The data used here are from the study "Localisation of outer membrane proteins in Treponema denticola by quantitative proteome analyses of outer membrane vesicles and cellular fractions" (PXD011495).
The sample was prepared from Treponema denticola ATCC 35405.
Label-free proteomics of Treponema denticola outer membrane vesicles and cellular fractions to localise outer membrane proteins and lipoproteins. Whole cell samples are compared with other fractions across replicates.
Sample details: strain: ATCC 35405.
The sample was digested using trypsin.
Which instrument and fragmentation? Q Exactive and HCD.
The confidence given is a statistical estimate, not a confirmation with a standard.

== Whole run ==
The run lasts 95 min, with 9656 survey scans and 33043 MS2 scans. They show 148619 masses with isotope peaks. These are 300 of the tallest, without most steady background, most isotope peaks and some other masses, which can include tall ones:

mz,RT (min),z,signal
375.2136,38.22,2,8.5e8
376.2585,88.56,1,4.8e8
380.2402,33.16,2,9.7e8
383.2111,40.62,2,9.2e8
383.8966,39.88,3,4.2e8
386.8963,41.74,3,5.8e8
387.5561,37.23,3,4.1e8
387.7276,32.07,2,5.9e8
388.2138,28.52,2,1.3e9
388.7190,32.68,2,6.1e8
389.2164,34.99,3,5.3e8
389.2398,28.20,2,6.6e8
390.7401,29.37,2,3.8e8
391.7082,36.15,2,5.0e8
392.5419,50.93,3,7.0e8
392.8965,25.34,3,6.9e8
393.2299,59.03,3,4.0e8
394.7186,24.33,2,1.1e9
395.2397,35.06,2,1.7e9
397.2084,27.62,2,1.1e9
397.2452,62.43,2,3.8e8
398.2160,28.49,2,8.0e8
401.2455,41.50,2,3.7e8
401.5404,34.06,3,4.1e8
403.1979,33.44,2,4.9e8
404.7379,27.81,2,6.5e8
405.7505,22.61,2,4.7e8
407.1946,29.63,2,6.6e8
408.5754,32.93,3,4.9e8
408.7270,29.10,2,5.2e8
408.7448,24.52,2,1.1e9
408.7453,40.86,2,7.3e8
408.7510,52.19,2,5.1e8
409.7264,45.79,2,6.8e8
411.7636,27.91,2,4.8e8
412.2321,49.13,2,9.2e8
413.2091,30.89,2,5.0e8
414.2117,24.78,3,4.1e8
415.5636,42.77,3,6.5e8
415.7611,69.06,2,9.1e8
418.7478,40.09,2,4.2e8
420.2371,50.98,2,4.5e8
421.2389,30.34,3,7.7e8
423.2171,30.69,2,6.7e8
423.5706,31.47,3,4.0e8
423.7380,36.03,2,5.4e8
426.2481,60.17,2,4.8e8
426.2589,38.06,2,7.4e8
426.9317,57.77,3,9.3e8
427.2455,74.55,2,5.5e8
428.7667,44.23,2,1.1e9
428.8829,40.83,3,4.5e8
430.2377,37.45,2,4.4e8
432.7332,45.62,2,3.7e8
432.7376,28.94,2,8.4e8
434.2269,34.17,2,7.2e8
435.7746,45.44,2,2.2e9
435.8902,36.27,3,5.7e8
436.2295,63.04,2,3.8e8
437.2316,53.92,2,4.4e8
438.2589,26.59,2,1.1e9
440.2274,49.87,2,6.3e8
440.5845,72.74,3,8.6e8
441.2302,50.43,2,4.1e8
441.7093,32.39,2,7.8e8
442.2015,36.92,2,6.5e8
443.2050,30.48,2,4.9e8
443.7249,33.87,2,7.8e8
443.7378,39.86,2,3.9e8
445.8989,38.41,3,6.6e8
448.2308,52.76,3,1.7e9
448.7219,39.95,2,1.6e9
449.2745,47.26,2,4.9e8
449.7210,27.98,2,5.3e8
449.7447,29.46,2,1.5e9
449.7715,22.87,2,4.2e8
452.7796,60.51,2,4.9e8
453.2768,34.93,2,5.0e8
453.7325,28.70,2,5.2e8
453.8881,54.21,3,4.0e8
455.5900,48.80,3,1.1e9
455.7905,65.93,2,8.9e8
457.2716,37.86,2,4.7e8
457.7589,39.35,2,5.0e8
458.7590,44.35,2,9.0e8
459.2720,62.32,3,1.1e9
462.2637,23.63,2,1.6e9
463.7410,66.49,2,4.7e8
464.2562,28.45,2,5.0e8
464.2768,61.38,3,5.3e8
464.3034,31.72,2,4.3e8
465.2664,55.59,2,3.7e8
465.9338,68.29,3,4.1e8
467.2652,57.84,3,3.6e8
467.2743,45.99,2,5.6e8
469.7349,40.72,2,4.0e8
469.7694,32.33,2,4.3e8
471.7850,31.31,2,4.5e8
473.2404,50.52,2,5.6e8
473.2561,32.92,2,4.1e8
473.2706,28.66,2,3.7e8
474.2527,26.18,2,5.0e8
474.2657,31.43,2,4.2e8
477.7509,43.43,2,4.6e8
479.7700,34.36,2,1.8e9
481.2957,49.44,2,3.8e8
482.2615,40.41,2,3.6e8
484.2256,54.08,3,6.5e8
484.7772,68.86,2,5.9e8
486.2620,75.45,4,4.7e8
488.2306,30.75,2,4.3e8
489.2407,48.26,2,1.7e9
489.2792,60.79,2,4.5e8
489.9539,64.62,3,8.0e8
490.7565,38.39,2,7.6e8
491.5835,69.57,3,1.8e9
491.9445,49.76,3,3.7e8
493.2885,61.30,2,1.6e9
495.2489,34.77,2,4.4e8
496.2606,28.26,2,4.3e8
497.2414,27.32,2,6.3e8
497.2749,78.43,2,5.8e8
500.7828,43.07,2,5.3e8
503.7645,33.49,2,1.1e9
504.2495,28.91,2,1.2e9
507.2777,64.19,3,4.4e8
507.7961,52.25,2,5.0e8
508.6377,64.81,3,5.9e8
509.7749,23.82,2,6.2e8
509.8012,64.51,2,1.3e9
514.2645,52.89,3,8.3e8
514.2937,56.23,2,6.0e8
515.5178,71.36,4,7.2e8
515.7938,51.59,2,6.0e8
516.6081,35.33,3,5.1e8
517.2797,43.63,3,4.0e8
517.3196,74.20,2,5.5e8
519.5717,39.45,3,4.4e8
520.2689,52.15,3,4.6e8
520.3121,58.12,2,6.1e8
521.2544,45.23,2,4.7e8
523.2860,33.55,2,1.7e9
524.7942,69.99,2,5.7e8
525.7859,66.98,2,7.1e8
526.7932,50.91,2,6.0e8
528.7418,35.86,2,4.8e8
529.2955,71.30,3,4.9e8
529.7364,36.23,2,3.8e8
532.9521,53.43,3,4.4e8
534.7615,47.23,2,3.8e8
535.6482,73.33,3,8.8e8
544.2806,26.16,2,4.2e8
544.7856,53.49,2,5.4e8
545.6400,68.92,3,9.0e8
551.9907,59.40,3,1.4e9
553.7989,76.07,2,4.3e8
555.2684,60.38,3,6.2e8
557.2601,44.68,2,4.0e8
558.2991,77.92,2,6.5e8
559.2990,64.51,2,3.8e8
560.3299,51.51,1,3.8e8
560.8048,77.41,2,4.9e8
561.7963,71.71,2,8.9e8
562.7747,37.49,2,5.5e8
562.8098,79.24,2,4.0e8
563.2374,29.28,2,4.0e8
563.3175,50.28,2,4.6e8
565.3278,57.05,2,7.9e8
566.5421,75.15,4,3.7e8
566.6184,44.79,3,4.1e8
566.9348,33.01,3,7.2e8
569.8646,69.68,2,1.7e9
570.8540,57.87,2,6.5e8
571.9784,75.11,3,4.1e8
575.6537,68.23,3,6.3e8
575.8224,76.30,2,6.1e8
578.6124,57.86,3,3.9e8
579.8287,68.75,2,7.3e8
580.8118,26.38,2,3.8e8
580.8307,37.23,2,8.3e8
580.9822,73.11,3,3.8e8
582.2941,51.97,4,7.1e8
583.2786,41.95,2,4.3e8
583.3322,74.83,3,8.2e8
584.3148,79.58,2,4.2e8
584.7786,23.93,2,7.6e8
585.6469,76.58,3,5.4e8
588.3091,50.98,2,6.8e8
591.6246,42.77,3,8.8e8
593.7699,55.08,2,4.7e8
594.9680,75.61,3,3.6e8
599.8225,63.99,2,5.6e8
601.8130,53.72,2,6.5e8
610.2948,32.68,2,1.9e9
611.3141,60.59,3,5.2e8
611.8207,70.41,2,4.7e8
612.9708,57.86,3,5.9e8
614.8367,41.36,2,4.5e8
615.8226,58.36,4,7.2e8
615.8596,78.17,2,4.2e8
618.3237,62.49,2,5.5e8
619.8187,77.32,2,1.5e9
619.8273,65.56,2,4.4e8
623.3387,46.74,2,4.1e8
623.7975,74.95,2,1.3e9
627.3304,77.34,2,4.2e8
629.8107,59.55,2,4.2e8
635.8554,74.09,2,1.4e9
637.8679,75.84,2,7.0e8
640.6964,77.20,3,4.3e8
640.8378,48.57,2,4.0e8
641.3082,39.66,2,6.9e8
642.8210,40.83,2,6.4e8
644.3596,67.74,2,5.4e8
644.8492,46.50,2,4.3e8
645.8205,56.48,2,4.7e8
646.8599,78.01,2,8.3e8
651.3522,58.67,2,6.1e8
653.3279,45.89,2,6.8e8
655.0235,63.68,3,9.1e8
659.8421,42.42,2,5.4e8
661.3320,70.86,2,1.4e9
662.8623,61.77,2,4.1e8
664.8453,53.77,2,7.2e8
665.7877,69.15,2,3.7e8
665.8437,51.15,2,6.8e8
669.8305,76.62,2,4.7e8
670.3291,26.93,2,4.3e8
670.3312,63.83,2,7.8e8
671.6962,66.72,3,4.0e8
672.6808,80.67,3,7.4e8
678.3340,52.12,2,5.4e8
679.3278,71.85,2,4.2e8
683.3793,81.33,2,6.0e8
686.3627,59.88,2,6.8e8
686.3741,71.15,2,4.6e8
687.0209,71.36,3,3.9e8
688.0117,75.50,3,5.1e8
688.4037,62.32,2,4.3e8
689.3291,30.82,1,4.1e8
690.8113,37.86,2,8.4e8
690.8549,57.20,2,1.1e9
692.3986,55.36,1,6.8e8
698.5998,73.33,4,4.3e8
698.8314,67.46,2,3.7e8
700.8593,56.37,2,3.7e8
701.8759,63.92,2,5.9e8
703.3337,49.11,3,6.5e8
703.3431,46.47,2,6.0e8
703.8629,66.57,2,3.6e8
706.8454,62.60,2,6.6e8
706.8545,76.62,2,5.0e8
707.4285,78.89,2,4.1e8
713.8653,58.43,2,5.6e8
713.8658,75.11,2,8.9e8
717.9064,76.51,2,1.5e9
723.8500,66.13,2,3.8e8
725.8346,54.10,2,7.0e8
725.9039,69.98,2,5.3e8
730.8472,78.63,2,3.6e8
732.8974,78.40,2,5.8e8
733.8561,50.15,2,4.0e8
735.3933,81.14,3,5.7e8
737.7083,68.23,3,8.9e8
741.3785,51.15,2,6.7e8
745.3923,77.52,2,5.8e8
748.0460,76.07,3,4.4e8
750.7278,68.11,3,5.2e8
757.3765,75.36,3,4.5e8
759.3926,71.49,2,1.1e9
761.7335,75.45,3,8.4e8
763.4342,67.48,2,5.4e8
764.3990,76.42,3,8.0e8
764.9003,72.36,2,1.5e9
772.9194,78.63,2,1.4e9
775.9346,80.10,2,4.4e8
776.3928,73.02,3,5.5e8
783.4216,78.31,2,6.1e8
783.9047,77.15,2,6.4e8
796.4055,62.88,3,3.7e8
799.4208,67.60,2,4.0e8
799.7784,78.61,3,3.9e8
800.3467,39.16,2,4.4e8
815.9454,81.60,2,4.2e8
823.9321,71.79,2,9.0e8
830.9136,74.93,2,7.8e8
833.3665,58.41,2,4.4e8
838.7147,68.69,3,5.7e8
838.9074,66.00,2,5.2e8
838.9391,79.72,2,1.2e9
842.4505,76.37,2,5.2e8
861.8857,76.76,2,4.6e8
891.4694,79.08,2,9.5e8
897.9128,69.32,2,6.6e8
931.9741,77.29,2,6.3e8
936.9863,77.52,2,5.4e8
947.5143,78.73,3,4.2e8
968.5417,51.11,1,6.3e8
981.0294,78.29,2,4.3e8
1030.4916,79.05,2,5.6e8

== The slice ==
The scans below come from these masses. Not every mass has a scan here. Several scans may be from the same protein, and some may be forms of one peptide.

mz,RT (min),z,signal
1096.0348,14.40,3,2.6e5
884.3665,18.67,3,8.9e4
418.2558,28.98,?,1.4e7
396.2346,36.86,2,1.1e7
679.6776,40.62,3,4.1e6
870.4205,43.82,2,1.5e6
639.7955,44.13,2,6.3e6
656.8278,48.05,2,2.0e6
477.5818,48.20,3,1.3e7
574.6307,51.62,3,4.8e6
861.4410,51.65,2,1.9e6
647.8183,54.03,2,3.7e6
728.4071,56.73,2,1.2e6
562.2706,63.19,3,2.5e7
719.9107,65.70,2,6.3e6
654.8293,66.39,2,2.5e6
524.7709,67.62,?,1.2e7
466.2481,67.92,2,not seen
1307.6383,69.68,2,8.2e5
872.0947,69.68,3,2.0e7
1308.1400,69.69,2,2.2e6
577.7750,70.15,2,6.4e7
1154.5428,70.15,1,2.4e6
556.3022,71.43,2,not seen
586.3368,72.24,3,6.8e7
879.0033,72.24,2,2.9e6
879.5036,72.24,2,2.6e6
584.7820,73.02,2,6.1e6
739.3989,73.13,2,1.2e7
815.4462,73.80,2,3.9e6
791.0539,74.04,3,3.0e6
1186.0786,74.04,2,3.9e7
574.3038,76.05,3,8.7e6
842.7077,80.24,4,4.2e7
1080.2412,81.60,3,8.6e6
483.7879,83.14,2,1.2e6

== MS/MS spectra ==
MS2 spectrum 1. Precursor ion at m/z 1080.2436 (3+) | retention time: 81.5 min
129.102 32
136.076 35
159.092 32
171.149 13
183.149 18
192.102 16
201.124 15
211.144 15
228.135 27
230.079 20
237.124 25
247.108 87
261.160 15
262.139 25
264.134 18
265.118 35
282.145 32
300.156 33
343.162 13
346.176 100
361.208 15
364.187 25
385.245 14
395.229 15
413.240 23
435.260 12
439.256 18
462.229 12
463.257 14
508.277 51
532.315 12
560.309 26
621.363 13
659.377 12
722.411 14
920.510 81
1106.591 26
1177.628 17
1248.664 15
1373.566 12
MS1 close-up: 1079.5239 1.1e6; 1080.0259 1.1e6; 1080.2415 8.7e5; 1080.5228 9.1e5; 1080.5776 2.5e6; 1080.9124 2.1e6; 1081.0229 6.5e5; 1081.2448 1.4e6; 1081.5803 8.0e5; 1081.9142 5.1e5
Matched peaks:
262.139 y_2
361.208 y_3
508.277 y_4
621.363 y_5
722.411 y_6
920.510 y_8
1106.591 y_9
1177.628 y_10
1248.664 y_11
265.118 b_2
364.187 b_3
463.257 b_4
129.102 y_1-H2O
247.108 b_2-H2O
346.176 b_3-H2O
237.124 a_2
435.260 a_4
183.149 internal PI-CO
201.124 internal TV
211.144 internal PI
228.135 internal VQ
230.079 internal ND
261.160 internal IF
282.145 internal PTT-H2O
300.156 internal PTT
343.162 internal LDN
413.240 internal PTTI
439.256 internal PILD
560.309 internal PTTIF
659.377 internal PTTIFV
136.076 Y immonium
159.092 W immonium
Match: YTVVQYNDTLKPILDNLAAWPTTIFVDK
Confidence in the match: strong
From: Conserved domain protein (TDE_2369, Q73K53)

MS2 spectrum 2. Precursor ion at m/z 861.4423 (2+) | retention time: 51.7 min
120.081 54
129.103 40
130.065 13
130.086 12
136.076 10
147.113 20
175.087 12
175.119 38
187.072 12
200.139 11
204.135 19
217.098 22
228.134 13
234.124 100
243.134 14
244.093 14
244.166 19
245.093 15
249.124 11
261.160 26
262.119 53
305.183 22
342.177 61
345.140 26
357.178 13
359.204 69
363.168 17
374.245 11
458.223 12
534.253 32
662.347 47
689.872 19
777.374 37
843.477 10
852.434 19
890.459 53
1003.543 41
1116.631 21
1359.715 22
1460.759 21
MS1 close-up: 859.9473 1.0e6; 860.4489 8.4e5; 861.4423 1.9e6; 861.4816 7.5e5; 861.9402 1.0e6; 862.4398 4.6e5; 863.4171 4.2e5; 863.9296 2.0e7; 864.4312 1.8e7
Matched peaks:
147.113 y_1
204.135 y_2
305.183 y_3
534.253 y_5
662.347 y_6
777.374 y_7
890.459 y_8
1003.543 y_9
1116.631 y_10
1359.715 y_13
1460.759 y_14
262.119 b_2
363.168 b_3
129.103 y_1-H2O
130.086 y_1-NH3
245.093 b_2-NH3
234.124 a_2
852.434 precursor-H2O^2
187.072 internal GE
243.134 internal EI
244.093 internal GGE
249.124 internal FT
345.140 internal TGGE
357.178 internal GGEI
120.081 F immonium
Match: NFTGGEIILDKNDTGK
Confidence in the match: very strong
From: Cyclic nucleotide binding domain protein (TDE_2437, Q73JP5)

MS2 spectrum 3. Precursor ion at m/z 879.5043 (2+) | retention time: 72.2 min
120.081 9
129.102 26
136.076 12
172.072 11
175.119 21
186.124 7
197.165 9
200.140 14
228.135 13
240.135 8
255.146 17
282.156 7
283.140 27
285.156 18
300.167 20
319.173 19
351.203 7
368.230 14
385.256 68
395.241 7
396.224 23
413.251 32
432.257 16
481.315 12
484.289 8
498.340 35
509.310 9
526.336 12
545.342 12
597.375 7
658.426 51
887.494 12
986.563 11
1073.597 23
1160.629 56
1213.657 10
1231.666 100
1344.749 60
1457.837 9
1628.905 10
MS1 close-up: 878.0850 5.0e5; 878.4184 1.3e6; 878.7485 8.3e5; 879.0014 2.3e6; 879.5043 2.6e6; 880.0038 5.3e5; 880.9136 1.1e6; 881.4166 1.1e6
Matched peaks:
175.119 y_1
319.173 y_3
432.257 y_4
545.342 y_5
658.426 y_6
887.494 y_8
986.563 y_9
1073.597 y_10
1160.629 y_11
1231.666 y_12
1344.749 y_13
1457.837 y_14
1628.905 y_16
186.124 b_2
300.167 b_3
413.251 b_4
526.336 b_5
597.375 b_6
1213.657 y_12-H2O
282.156 b_3-H2O
283.140 b_3-NH3
395.241 b_4-H2O
396.224 b_4-NH3
509.310 b_5-NH3
385.256 a_4
498.340 a_5
172.072 internal GN
200.140 internal NI-CO
228.135 internal NI
285.156 internal GNI
Match: KGNIIASSVNDIIIGSR selected as M+1
Confidence in the match: very strong
From: Conserved domain protein (TDE_2369, Q73K53)

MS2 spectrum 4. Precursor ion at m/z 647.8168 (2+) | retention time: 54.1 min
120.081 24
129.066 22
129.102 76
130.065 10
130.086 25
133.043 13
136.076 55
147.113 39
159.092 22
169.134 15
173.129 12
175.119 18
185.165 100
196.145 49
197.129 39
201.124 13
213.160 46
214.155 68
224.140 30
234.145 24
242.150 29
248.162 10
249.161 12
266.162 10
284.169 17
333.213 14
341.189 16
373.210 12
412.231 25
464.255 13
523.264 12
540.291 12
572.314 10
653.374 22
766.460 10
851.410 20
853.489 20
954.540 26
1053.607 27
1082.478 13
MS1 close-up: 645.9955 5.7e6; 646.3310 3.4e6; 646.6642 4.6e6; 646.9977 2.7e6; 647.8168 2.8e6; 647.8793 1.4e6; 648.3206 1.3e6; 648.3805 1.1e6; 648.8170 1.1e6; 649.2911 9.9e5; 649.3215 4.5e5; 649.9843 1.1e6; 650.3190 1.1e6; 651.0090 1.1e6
Matched peaks:
147.113 y_1
234.145 y_2
333.213 y_3
464.255 y_4
851.410 y_8
1082.478 y_10
213.160 b_2
129.102 y_1-H2O
130.086 y_1-NH3
185.165 a_2
133.043 C(cam) immonium
159.092 W immonium
Match: VIAC[+57.0215]GGSWMVSK
Confidence in the match: very strong
From: 2-dehydro-3-deoxy-phosphogluconate aldolase (TDE_0157, Q73RD2)
Likely also present: QIVTSLLQAGHK, charge 2, m/z 647.88; its peaks: b_2 242.150, y_4 412.231, y_5 540.291, y_6 653.374, y_7 766.460, y_8 853.489, y_9 954.540, y_10 1053.607

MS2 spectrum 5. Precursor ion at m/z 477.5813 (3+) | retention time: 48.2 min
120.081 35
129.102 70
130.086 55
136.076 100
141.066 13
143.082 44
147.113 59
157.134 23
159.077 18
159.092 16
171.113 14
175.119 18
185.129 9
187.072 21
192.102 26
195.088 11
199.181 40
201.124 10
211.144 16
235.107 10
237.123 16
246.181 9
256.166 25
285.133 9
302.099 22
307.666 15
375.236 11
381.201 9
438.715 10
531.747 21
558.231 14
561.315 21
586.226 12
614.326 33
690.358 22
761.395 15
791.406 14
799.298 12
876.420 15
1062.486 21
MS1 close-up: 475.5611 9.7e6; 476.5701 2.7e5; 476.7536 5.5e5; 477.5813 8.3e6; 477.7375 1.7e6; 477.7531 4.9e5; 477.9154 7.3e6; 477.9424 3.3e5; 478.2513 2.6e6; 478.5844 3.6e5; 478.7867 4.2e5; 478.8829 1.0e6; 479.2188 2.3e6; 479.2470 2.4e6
Matched peaks:
147.113 y_1
246.181 y_2
614.326 y_6
307.666 y_6^2
761.395 y_7
381.201 y_7^2
876.420 y_8
438.715 y_8^2
1062.486 y_10
531.747 y_10^2
143.082 b_2
256.166 b_3
129.102 y_1-H2O
130.086 y_1-NH3
302.099 internal GED
120.081 F immonium
Match: AALLGEDFHGSSVK
Confidence in the match: very strong
From: Cyclic nucleotide binding domain protein (TDE_2437, Q73JP5)

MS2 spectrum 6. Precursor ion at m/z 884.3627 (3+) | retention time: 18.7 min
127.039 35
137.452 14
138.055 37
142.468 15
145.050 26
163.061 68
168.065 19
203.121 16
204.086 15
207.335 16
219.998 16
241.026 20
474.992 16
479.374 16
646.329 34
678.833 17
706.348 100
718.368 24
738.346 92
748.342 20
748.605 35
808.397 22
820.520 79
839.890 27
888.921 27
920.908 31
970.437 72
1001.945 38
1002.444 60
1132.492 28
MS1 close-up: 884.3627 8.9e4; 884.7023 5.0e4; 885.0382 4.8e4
Matched peaks: none
Match: no reliable match

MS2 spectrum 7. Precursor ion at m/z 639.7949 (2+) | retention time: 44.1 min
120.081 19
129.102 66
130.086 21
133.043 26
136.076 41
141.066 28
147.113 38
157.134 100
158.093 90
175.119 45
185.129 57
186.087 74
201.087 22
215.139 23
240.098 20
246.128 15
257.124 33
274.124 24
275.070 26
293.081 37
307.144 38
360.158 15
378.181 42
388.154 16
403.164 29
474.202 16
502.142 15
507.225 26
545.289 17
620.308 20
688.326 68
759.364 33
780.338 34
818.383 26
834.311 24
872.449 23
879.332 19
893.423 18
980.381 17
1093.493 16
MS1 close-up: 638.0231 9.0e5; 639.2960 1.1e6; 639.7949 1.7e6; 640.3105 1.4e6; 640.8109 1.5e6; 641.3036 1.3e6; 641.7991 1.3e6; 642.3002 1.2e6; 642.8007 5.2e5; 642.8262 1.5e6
Matched peaks:
147.113 y_1
307.144 y_2
378.181 y_3
507.225 y_4
620.308 y_5
780.338 y_6
893.423 y_7
1093.493 y_9
186.087 b_2
257.124 b_3
129.102 y_1-H2O
130.086 y_1-NH3
240.098 b_3-NH3
158.093 a_2
403.164 internal EIC[+57.0215]
474.202 internal AEIC[+57.0215]
133.043 C(cam) immonium
Match: NAAEIC[+57.0215]LEAC[+57.0215]K
Confidence in the match: very strong
From: 2-dehydro-3-deoxy-phosphogluconate aldolase (TDE_0157, Q73RD2)

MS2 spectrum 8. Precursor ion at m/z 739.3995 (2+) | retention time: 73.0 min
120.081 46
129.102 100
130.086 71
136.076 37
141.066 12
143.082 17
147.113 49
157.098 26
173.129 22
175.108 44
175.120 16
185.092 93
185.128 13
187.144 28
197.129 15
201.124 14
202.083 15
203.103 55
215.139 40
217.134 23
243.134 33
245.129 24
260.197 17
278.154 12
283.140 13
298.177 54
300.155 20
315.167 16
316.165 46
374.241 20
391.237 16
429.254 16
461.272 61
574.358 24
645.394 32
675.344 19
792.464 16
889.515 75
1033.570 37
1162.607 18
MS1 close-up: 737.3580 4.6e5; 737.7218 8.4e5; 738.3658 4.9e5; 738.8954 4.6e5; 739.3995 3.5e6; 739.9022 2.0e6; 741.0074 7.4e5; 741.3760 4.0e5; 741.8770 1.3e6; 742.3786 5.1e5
Matched peaks:
147.113 y_1
260.197 y_2
374.241 y_3
461.272 y_4
574.358 y_5
645.394 y_6
792.464 y_7
889.515 y_8
1033.570 y_10
1162.607 y_11
203.103 b_2
129.102 y_1-H2O
130.086 y_1-NH3
185.092 b_2-H2O
298.177 b_3-H2O
175.108 a_2
173.129 internal LS-CO
185.128 internal AL
187.144 internal TL-CO
197.129 internal TL-H2O
201.124 internal LS
202.083 internal SN
215.139 internal TL
217.134 internal PF-CO
243.134 internal LE
245.129 internal PF
300.155 internal LEG
315.167 internal LSN
316.165 internal PFA
429.254 internal PFAL
120.081 F immonium
Match: TTLEGSPFALSNLK
Confidence in the match: very strong
From: Cyclic nucleotide binding domain protein (TDE_2437, Q73JP5)

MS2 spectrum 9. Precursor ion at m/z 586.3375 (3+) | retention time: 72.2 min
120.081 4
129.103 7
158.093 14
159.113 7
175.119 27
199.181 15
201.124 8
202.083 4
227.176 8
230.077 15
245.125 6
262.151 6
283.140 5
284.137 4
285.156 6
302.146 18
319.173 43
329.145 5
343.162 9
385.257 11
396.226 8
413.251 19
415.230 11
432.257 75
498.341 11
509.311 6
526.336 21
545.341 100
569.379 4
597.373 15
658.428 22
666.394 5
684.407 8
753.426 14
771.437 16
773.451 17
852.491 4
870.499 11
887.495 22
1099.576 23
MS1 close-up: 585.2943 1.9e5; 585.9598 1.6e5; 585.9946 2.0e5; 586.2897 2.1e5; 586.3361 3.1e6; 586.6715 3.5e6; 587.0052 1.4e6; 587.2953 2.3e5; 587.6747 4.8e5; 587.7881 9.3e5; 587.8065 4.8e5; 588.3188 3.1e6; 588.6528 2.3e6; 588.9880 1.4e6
Matched peaks:
175.119 y_1
262.151 y_2
319.173 y_3
432.257 y_4
545.341 y_5
658.428 y_6
773.451 y_7
887.495 y_8
413.251 b_4
526.336 b_5
597.373 b_6
684.407 b_7
771.437 b_8
870.499 b_9
1099.576 b_11
158.093 y_1-NH3
245.125 y_2-NH3
302.146 y_3-NH3
415.230 y_4-NH3
283.140 b_3-NH3
396.226 b_4-NH3
509.311 b_5-NH3
666.394 b_7-H2O
753.426 b_8-H2O
852.491 b_9-H2O
385.257 a_4
498.341 a_5
569.379 a_6
199.181 internal II-CO
202.083 internal ND-CO
227.176 internal II
230.077 internal ND
285.156 internal GNI
329.145 internal VND
343.162 internal NDI
Match: KGNIIASSVNDIIIGSR
Confidence in the match: very strong
From: Conserved domain protein (TDE_2369, Q73K53)

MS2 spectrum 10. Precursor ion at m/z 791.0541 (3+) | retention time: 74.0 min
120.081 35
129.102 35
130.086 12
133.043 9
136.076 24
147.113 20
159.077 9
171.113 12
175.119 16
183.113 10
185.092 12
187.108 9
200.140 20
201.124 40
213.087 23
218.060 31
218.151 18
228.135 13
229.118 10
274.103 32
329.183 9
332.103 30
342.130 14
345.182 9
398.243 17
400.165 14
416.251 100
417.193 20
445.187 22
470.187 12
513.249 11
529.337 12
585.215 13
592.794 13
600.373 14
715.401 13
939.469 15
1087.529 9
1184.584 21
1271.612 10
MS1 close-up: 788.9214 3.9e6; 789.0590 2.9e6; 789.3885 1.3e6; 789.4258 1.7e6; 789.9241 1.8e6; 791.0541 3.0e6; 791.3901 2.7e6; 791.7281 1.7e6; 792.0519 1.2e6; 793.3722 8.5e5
Matched peaks:
147.113 y_1
218.151 y_2
416.251 y_4
529.337 y_5
600.373 y_6
715.401 y_7
1087.529 y_10
1184.584 y_11
592.794 y_11^2
1271.612 y_12
218.060 b_2
332.103 b_3
445.187 b_4
129.102 y_1-H2O
130.086 y_1-NH3
200.140 y_2-H2O
201.124 y_2-NH3
398.243 y_4-H2O
417.193 a_4
159.077 internal TG
171.113 internal IG
185.092 internal SP
187.108 internal VS
213.087 internal PD
228.135 internal NI
274.103 internal TGD
329.183 internal GITG
342.130 internal PDE
470.187 internal PDEQ
585.215 internal PDEQD
133.043 C(cam) immonium
Match: GC[+57.0215]NIIGITGDVSPDEQDALPTAK
Confidence in the match: very strong
From: Conserved domain protein (TDE_2369, Q73K53)

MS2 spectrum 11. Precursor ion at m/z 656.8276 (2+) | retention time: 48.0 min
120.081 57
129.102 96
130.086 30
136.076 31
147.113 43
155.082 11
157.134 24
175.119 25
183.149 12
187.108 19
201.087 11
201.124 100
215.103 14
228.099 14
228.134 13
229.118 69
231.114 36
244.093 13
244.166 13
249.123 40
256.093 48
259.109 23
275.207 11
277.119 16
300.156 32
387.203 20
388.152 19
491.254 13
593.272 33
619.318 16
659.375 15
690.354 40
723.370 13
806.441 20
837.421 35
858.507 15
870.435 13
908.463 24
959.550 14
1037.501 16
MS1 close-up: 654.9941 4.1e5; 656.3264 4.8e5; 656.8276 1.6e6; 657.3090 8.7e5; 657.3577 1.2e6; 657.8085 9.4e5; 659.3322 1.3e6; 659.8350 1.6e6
Matched peaks:
147.113 y_1
275.207 y_2
723.370 y_6
870.435 y_7
229.118 b_2
300.156 b_3
129.102 y_1-H2O
130.086 y_1-NH3
659.375 y_6-CH4SO
806.441 y_7-CH4SO
201.124 a_2
120.081 F immonium
Match: DLAE[+14.0157]FTEAM[+15.9949]KK
Confidence in the match: strong
From: Conserved domain protein (TDE_2369, Q73K53)

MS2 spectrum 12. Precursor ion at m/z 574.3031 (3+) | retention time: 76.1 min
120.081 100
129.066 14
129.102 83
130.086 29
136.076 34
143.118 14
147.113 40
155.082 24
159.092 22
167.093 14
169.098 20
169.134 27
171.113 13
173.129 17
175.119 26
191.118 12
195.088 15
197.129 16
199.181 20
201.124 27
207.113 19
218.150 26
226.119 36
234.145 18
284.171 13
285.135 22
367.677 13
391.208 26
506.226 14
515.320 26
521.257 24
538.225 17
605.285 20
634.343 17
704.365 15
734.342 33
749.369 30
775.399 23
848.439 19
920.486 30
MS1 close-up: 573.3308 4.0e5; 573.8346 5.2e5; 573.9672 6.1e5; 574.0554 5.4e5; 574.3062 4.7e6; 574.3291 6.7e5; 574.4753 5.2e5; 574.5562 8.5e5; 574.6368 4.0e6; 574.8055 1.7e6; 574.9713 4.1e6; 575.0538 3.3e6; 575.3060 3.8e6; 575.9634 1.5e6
Matched peaks:
147.113 y_1
234.145 y_2
515.320 y_5
129.066 b_2
129.102 y_1-H2O
130.086 y_1-NH3
201.124 y_4-NH3^2
120.081 F immonium
159.092 W immonium
Match: GASWFHFTGITPALSK selected as M+1
Confidence in the match: moderate
From: 2-dehydro-3-deoxy-phosphogluconate aldolase (TDE_0157, Q73RD2), if the peptide is right

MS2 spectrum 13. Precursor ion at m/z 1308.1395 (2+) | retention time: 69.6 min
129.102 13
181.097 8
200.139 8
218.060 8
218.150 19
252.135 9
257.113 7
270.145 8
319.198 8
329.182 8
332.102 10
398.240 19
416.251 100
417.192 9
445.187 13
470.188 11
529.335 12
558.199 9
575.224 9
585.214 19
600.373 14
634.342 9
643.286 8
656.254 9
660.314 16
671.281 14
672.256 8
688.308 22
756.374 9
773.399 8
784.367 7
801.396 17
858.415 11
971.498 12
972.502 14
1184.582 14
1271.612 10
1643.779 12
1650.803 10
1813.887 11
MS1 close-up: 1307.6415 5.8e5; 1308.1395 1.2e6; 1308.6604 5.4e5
Matched peaks:
218.150 y_2
319.198 y_3
416.251 y_4
529.335 y_5
600.373 y_6
972.502 y_9
1184.582 y_11
1271.612 y_12
1643.779 y_16
1813.887 y_18
575.224 b_5
688.308 b_6
801.396 b_7
858.415 b_8
971.498 b_9
129.102 y_1-H2O
200.139 y_2-H2O
398.240 y_4-H2O
558.199 b_5-NH3
671.281 b_6-NH3
784.367 b_7-NH3
660.314 a_6
773.399 a_7
218.060 internal GC[+57.0215]
252.135 internal PTA-H2O
270.145 internal PTA
329.182 internal GITG
332.102 internal GC[+57.0215]N
445.187 internal GC[+57.0215]NI
470.188 internal PDEQ
585.214 internal PDEQD
656.254 internal PDEQDA
Match: DKGC[+57.0215]NIIGITGDVSPDEQDALPTAK selected as M+1
Confidence in the match: very strong
From: Conserved domain protein (TDE_2369, Q73K53)

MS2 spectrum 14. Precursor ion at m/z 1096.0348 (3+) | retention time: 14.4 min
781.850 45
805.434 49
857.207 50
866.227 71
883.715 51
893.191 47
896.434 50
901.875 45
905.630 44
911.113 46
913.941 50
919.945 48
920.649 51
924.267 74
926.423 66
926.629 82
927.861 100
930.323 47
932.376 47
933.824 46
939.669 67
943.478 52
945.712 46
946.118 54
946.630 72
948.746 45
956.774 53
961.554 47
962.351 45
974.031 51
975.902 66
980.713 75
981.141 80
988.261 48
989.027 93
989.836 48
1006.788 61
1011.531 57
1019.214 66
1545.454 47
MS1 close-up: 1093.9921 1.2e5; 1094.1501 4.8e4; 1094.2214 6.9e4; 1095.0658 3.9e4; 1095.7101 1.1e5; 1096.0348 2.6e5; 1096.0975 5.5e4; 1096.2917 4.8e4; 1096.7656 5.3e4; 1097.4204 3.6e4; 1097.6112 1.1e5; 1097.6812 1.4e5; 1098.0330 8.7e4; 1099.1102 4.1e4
Matched peaks: none
Match: unassigned

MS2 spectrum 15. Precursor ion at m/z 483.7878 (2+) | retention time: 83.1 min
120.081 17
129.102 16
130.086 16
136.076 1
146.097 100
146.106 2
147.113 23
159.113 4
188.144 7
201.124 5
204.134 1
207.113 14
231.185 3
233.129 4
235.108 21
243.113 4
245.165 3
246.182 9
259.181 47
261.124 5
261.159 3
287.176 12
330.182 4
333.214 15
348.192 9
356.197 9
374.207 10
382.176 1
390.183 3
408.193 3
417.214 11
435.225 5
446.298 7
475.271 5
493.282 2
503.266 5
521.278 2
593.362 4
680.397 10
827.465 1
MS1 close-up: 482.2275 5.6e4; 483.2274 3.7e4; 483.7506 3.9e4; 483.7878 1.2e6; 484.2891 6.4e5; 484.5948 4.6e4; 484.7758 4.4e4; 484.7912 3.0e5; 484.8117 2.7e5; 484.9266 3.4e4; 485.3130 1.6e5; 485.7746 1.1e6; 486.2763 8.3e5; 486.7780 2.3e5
Matched peaks:
147.113 y_1
246.182 y_2
333.214 y_3
446.298 y_4
593.362 y_5
680.397 y_6
827.465 y_7
287.176 b_2
374.207 b_3
521.278 b_4
129.102 y_1-H2O
130.086 y_1-NH3
356.197 b_3-H2O
503.266 b_4-H2O
259.181 a_2
493.282 a_4
475.271 precursor-NH3^2
201.124 internal LS
207.113 internal FS-CO
235.108 internal FS
261.159 internal FL
330.182 internal SFL-H2O
348.192 internal SFL
382.176 internal FSF
435.225 internal SFLS
120.081 F immonium
Match: [+26.0157]-IFSFLSVK
Confidence in the match: strong
From: Cyclic nucleotide binding domain protein (TDE_2437, Q73JP5)

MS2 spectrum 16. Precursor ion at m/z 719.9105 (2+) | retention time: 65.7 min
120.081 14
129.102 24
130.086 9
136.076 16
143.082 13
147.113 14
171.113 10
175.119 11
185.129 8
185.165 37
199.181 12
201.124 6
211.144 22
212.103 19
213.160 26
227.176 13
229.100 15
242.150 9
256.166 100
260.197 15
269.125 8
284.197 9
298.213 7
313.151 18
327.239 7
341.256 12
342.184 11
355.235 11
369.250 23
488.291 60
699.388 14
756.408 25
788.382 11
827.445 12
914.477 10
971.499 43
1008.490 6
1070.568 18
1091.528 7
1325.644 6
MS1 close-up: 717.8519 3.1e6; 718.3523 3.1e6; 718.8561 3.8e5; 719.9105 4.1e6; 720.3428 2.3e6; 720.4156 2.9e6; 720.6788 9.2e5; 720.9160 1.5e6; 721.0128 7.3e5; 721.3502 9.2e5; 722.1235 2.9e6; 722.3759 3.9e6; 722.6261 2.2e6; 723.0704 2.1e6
Matched peaks:
147.113 y_1
260.197 y_2
488.291 y_4
699.388 y_6
756.408 y_7
827.445 y_8
914.477 y_9
971.499 y_10
1070.568 y_11
143.082 b_2
256.166 b_3
369.250 b_4
129.102 y_1-H2O
130.086 y_1-NH3
341.256 a_4
185.129 internal AI
185.165 internal LV-CO
199.181 internal IL-CO
212.103 internal PN
213.160 internal LV
227.176 internal IL
229.100 internal PM
269.125 internal GPN
298.213 internal AIL
313.151 internal SAGP
342.184 internal PML
Match: AAILVGSAGPNPMLK
Confidence in the match: very strong
From: Hydrolase, alpha/beta fold family (TDE_2146, Q73KS1)

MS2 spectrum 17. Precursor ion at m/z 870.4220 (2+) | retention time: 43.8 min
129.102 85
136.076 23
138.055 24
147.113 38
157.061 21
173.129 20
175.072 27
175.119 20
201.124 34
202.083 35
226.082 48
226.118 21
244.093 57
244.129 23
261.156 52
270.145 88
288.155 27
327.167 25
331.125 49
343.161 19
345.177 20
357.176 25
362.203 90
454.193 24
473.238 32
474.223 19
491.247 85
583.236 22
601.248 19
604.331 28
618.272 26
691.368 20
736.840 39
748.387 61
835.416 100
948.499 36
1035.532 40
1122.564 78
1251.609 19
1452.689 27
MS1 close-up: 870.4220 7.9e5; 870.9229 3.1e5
Matched peaks:
147.113 y_1
261.156 y_2
362.203 y_3
491.247 y_4
604.331 y_5
691.368 y_6
748.387 y_7
835.416 y_8
948.499 y_9
1035.532 y_10
1122.564 y_11
1251.609 y_12
1452.689 y_14
175.072 b_2
288.155 b_3
618.272 b_6
129.102 y_1-H2O
244.129 y_2-NH3
345.177 y_3-NH3
473.238 y_4-H2O
474.223 y_4-NH3
157.061 b_2-H2O
270.145 b_3-H2O
357.176 b_4-H2O
601.248 b_6-NH3
173.129 internal SI-CO
201.124 internal SI
202.083 internal SN
226.082 internal NE-H2O
244.093 internal NE
331.125 internal SNE
Match: SSISNESSLSGSIETNK
Confidence in the match: very strong
From: 2-dehydro-3-deoxy-phosphogluconate aldolase (TDE_0157, Q73RD2)

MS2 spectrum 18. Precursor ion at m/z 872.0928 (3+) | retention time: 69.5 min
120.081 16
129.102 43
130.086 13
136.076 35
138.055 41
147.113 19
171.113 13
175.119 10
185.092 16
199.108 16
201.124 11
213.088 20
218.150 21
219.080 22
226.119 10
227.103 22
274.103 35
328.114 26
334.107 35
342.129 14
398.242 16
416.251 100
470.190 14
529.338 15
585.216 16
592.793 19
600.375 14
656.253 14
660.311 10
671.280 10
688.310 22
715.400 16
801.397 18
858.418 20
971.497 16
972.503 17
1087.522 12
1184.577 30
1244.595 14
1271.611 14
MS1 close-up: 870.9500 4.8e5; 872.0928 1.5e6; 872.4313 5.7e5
Relative to scan 10, the neutral mass is about 243.12 Da heavier. Recurring here: that scan's y_4, y_5, y_6, y_7, y_10, y_11, y_11^2 and y_12. Shifted by that mass: scan 10's b_4 to 688.310 (b_6 here).
Matched peaks:
147.113 y_1
218.150 y_2
416.251 y_4
529.338 y_5
600.375 y_6
715.400 y_7
972.503 y_9
1087.522 y_10
1184.577 y_11
592.793 y_11^2
1271.611 y_12
688.310 b_6
801.397 b_7
858.418 b_8
971.497 b_9
1244.595 b_12
129.102 y_1-H2O
130.086 y_1-NH3
201.124 y_2-NH3
398.242 y_4-H2O
226.119 b_2-H2O
227.103 b_2-NH3
671.280 b_6-NH3
660.311 a_6
171.113 internal IG
185.092 internal SP
199.108 internal PT
213.088 internal PD
274.103 internal TGD
342.129 internal PDE
470.190 internal PDEQ
585.216 internal PDEQD
656.253 internal PDEQDA
Match: DKGC[+57.0215]NIIGITGDVSPDEQDALPTAK
Confidence in the match: very strong
From: Conserved domain protein (TDE_2369, Q73K53)

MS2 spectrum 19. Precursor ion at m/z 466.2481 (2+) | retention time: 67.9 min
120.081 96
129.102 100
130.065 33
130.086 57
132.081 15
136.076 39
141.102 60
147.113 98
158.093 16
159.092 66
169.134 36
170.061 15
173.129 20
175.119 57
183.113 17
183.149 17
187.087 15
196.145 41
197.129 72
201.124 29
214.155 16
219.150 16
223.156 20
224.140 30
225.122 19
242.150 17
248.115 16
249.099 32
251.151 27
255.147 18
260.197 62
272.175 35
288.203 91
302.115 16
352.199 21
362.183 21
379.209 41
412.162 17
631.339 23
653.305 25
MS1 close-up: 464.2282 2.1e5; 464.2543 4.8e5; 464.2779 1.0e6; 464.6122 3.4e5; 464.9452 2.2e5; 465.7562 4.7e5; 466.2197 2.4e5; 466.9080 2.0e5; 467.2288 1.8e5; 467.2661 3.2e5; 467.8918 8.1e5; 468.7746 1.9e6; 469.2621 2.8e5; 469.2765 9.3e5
Matched peaks: none
Match: unassigned

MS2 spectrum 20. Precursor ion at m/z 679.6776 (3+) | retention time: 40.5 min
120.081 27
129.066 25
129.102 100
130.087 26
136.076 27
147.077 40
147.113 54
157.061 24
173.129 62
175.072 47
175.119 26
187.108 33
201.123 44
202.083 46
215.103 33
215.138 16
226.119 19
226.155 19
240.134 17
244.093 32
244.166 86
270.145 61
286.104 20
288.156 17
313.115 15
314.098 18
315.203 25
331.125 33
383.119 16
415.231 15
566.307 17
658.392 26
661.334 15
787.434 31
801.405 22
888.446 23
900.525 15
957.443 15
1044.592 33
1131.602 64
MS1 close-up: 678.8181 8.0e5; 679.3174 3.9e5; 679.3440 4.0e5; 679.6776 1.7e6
Matched peaks:
147.113 y_1
244.166 y_2
315.203 y_3
658.392 y_6
787.434 y_7
900.525 y_8
1131.602 y_11
566.307 y_11^2
175.072 b_2
288.156 b_3
129.102 y_1-H2O
130.087 y_1-NH3
226.155 y_2-H2O
157.061 b_2-H2O
270.145 b_3-H2O
147.077 a_2
173.129 internal SI-CO
201.123 internal SI
202.083 internal SN
244.093 internal NE
313.115 internal SNE-H2O
331.125 internal SNE
415.231 internal TNKA
Match: SSISNESSLSGSIETNKAPK selected as M+1
Confidence in the match: strong
From: 2-dehydro-3-deoxy-phosphogluconate aldolase (TDE_0157, Q73RD2)

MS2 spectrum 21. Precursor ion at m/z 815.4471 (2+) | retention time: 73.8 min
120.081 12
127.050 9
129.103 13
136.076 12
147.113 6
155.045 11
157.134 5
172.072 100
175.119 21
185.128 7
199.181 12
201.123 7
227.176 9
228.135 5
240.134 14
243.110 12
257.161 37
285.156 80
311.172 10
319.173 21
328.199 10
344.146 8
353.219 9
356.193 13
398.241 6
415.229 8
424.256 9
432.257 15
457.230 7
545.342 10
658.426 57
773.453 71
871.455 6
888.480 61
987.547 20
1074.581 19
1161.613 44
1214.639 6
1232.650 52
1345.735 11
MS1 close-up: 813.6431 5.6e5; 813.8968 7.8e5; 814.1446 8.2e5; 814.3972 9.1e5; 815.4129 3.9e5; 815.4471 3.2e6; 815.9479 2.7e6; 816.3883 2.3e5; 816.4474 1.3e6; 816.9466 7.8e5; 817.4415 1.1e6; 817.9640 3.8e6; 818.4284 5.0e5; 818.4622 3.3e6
Relative to scan 9, the neutral mass is about 127.11 Da lighter. Shared peaks include scan 9's y_1, y_3, y_4, y_5, y_6 and y_7.
Matched peaks:
175.119 y_1
319.173 y_3
432.257 y_4
545.342 y_5
658.426 y_6
773.453 y_7
888.480 y_8
987.547 y_9
1074.581 y_10
1161.613 y_11
1232.650 y_12
1345.735 y_13
172.072 b_2
285.156 b_3
398.241 b_4
415.229 y_4-NH3
871.455 y_8-NH3
1214.639 y_12-H2O
155.045 b_2-NH3
257.161 a_3
157.134 internal IA-CO
185.128 internal IA
199.181 internal II-CO
227.176 internal II
228.135 internal NI
344.146 internal N[+0.9840]DI
457.230 internal N[+0.9840]DII
Match: GNIIASSVN[+0.9840]DIIIGSR
Confidence in the match: very strong
From: Conserved domain protein (TDE_2369, Q73K53)

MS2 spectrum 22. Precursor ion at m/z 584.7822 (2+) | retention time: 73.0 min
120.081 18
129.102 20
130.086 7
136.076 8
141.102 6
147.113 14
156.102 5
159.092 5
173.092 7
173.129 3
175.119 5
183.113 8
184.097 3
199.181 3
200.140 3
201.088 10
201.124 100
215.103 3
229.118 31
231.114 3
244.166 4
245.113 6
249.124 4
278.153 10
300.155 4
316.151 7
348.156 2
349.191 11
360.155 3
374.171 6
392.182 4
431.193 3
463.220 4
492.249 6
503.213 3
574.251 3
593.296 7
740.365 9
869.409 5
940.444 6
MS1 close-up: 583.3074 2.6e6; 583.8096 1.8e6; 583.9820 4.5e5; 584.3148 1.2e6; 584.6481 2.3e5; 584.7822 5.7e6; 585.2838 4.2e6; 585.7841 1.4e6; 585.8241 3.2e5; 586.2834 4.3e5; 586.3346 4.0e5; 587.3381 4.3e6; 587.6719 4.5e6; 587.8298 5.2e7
Compared with scan 11, the neutral mass is about 144.09 Da lighter. Shared peaks include scan 11's b_2, b_3 and y_1.
Matched peaks:
147.113 y_1
278.153 y_2
349.191 y_3
492.249 y_4
593.296 y_5
740.365 y_6
869.409 y_7
940.444 y_8
229.118 b_2
300.155 b_3
129.102 y_1-H2O
130.086 y_1-NH3
201.124 a_2
173.092 internal AE-CO
201.088 internal AE
215.103 internal E[+14.0157]A
231.114 internal FT-H2O
245.113 internal TE[+14.0157]
249.124 internal FT
316.151 internal TE[+14.0157]A
348.156 internal AEF
374.171 internal FTE[+14.0157]-H2O
392.182 internal FTE[+14.0157]
463.220 internal FTE[+14.0157]A
120.081 F immonium
Match: DLAEFTE[+14.0157]AMK
Confidence in the match: strong
From: Conserved domain protein (TDE_2369, Q73K53)

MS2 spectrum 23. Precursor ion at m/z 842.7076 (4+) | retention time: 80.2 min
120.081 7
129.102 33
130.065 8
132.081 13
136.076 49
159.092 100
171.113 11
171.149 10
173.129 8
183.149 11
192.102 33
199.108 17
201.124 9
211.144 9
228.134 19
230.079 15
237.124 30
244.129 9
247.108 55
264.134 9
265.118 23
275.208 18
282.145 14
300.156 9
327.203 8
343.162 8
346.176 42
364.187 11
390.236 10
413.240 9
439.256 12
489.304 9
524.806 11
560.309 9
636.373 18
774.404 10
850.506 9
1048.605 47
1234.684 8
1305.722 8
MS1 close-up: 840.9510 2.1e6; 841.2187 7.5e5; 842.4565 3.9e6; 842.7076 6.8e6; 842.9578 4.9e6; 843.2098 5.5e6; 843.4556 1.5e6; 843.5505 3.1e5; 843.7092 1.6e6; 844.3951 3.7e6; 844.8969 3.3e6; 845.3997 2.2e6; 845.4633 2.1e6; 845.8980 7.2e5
Matched peaks:
275.208 y_2
390.236 y_3
489.304 y_4
636.373 y_5
850.506 y_7
1048.605 y_9
524.806 y_9^2
1234.684 y_10
1305.722 y_11
265.118 b_2
364.187 b_3
129.102 y_1-H2O
247.108 b_2-H2O
346.176 b_3-H2O
237.124 a_2
171.113 internal PT-CO
173.129 internal TV-CO
183.149 internal PI-CO
199.108 internal PT
201.124 internal TV
211.144 internal PI
228.134 internal VQ
230.079 internal ND
244.129 internal DK
282.145 internal PTT-H2O
300.156 internal PTT
327.203 internal VVQ
343.162 internal LDN
413.240 internal PTTI
439.256 internal PILD
560.309 internal PTTIF
120.081 F immonium
136.076 Y immonium
159.092 W immonium
Match: YTVVQYNDTLKPILDNLAAWPTTIFVDKK selected as M+1
Confidence in the match: strong
From: Conserved domain protein (TDE_2369, Q73K53)

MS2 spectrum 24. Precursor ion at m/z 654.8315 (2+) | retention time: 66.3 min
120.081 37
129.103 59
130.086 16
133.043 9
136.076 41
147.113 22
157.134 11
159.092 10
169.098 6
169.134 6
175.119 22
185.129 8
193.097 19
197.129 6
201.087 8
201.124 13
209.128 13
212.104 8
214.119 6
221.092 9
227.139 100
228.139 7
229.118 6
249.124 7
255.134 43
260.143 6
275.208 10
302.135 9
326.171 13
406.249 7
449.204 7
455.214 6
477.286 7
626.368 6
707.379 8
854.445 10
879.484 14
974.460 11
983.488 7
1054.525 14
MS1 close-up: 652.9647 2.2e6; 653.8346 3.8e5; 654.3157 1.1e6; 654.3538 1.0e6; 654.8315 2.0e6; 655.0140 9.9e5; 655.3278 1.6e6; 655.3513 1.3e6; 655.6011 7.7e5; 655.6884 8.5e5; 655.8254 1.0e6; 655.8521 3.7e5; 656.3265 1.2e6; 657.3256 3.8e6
Matched peaks:
147.113 y_1
275.208 y_2
406.249 y_3
477.286 y_4
707.379 y_6
854.445 y_7
983.488 y_8
1054.525 y_9
255.134 b_2
326.171 b_3
455.214 b_4
129.103 y_1-H2O
130.086 y_1-NH3
227.139 a_2
157.134 internal LA-CO
185.129 internal LA
201.087 internal AE
249.124 internal FT
260.143 internal MK
302.135 internal TEA
449.204 internal AEFT
120.081 F immonium
Match: [+26.0157]-DLAEFTEAMKK
Confidence in the match: moderate
From: Conserved domain protein (TDE_2369, Q73K53), if the peptide is right

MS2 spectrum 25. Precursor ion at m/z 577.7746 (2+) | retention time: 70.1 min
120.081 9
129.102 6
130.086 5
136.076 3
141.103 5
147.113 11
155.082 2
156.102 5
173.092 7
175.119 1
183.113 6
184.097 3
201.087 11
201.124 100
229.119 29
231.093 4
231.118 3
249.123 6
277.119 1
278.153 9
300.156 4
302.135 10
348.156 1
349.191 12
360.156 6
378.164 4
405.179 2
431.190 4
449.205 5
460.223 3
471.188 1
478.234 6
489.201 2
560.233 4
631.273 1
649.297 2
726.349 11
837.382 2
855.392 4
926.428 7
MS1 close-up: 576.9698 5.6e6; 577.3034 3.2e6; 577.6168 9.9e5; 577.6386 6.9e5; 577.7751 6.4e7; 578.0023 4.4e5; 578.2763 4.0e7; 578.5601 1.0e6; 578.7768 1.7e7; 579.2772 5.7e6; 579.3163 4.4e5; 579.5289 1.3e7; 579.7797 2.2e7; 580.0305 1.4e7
Compared with scan 22, the neutral mass is about 14.02 Da lighter. Shared peaks include scan 22's b_2, b_3, y_1, y_2 and y_3. Moved by the same mass: that scan's y_4 to 478.234, y_6 to 726.349, y_7 to 855.392, y_8 to 926.428.
Matched peaks:
147.113 y_1
278.153 y_2
349.191 y_3
478.234 y_4
726.349 y_6
855.392 y_7
926.428 y_8
229.119 b_2
300.156 b_3
129.102 y_1-H2O
130.086 y_1-NH3
460.223 y_4-H2O
837.382 y_7-H2O
201.124 a_2
173.092 internal AE-CO
201.087 internal AE
249.123 internal FT
277.119 internal EF
302.135 internal TEA
348.156 internal AEF
360.156 internal EFT-H2O
378.164 internal EFT
449.205 internal AEFT
120.081 F immonium
Match: DLAEFTEAMK
Confidence in the match: very strong
From: Conserved domain protein (TDE_2369, Q73K53)

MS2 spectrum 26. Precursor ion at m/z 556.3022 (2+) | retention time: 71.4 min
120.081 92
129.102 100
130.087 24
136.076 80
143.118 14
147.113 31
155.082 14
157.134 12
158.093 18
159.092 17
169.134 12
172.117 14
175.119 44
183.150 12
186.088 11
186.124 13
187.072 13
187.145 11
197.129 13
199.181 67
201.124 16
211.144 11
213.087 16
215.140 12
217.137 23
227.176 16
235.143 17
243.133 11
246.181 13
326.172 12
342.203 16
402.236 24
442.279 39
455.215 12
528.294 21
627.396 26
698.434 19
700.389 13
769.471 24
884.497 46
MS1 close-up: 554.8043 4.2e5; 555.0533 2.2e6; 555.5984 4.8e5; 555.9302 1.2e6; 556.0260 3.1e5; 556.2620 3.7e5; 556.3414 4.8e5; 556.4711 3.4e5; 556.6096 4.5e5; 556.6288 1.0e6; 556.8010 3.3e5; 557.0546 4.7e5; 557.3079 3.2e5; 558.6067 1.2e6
Matched peaks: none
Match: unknown

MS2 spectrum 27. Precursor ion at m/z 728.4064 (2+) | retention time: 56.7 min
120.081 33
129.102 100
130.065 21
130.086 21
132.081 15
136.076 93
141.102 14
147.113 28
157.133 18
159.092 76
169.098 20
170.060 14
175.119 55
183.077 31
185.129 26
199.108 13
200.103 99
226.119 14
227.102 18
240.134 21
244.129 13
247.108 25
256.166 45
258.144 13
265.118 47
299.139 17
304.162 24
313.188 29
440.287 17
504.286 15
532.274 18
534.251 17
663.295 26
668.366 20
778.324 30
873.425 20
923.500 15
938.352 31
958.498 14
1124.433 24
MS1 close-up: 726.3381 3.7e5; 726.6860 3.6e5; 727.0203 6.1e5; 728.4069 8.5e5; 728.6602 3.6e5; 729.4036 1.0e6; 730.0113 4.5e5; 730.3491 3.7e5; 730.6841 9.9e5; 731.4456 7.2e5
Matched peaks:
147.113 y_1
504.286 y_4
256.166 b_3
129.102 y_1-H2O
130.086 y_1-NH3
440.287 y_4-CH4SO
923.500 y_10-CH4SO
Match: AAILVGSAGPNPM[+15.9949]LK selected as M+1
Confidence in the match: weak
From: Hydrolase, alpha/beta fold family (TDE_2146, Q73KS1), if the peptide is right

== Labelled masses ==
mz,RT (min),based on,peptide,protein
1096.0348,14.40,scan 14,unknown,-
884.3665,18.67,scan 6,unknown,-
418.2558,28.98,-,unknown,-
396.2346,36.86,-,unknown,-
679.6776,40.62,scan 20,SSISNESSLSGSIETNKAPK selected as M+1,2-dehydro-3-deoxy-phosphogluconate aldolase (Q73RD2)
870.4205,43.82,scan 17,SSISNESSLSGSIETNK,2-dehydro-3-deoxy-phosphogluconate aldolase (Q73RD2)
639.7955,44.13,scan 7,NAAEIC[+57.0215]LEAC[+57.0215]K,2-dehydro-3-deoxy-phosphogluconate aldolase (Q73RD2)
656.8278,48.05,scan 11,DLAE[+14.0157]FTEAM[+15.9949]KK,Conserved domain protein (Q73K53)
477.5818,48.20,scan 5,AALLGEDFHGSSVK,Cyclic nucleotide binding domain protein (Q73JP5)
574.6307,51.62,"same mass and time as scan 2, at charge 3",NFTGGEIILDKNDTGK,Cyclic nucleotide binding domain protein (Q73JP5)
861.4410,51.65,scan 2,NFTGGEIILDKNDTGK,Cyclic nucleotide binding domain protein (Q73JP5)
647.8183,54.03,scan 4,VIAC[+57.0215]GGSWMVSK,2-dehydro-3-deoxy-phosphogluconate aldolase (Q73RD2)
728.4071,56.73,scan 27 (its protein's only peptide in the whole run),AAILVGSAGPNPM[+15.9949]LK selected as M+1 (only a guess),"Hydrolase, alpha/beta fold family (Q73KS1), if the peptide is right (rests on one peptide)"
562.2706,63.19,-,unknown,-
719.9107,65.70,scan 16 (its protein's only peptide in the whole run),AAILVGSAGPNPMLK,"Hydrolase, alpha/beta fold family (Q73KS1) (rests on one peptide)"
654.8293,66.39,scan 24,[+26.0157]-DLAEFTEAMKK (uncertain),"Conserved domain protein (Q73K53), if the peptide is right"
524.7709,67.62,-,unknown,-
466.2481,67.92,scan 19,unknown,-
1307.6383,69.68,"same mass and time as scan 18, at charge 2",DKGC[+57.0215]NIIGITGDVSPDEQDALPTAK,Conserved domain protein (Q73K53)
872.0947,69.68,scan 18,DKGC[+57.0215]NIIGITGDVSPDEQDALPTAK,Conserved domain protein (Q73K53)
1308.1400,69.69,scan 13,DKGC[+57.0215]NIIGITGDVSPDEQDALPTAK selected as M+1,Conserved domain protein (Q73K53)
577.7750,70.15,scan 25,DLAEFTEAMK,Conserved domain protein (Q73K53)
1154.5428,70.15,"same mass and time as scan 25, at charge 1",DLAEFTEAMK,Conserved domain protein (Q73K53)
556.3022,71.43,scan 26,unknown,-
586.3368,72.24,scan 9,KGNIIASSVNDIIIGSR,Conserved domain protein (Q73K53)
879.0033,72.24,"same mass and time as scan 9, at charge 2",KGNIIASSVNDIIIGSR,Conserved domain protein (Q73K53)
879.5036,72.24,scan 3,KGNIIASSVNDIIIGSR selected as M+1,Conserved domain protein (Q73K53)
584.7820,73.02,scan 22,DLAEFTE[+14.0157]AMK,Conserved domain protein (Q73K53)
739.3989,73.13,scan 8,TTLEGSPFALSNLK,Cyclic nucleotide binding domain protein (Q73JP5)
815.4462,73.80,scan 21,GNIIASSVN[+0.9840]DIIIGSR,Conserved domain protein (Q73K53)
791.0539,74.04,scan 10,GC[+57.0215]NIIGITGDVSPDEQDALPTAK,Conserved domain protein (Q73K53)
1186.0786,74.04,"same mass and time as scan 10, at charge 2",GC[+57.0215]NIIGITGDVSPDEQDALPTAK,Conserved domain protein (Q73K53)
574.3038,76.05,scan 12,GASWFHFTGITPALSK selected as M+1 (uncertain),"2-dehydro-3-deoxy-phosphogluconate aldolase (Q73RD2), if the peptide is right"
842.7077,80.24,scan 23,YTVVQYNDTLKPILDNLAAWPTTIFVDKK selected as M+1,Conserved domain protein (Q73K53)
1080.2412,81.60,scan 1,YTVVQYNDTLKPILDNLAAWPTTIFVDK,Conserved domain protein (Q73K53)
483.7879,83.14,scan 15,[+26.0157]-IFSFLSVK,Cyclic nucleotide binding domain protein (Q73JP5)

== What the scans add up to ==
- Scans 1, 3, 9, 10, 11, 13, 18, 21, 22, 23 and 25: 8 peptides of Conserved domain protein (TDE_2369, Q73K53). These scans cover residues 269-293 and 303-358 of its 365 residues. Scan 24 may belong here too.
- Scans 2, 5, 8 and 15: 4 peptides of Cyclic nucleotide binding domain protein (TDE_2437, Q73JP5). These scans cover residues 43-66, 81-94 and 104-117 of its 179 residues.
- Scans 4, 7, 17 and 20: 4 peptides of 2-dehydro-3-deoxy-phosphogluconate aldolase (TDE_0157, Q73RD2). These scans cover residues 174-185, 234-253 and 393-403 of its 590 residues. Scan 12 may belong here too.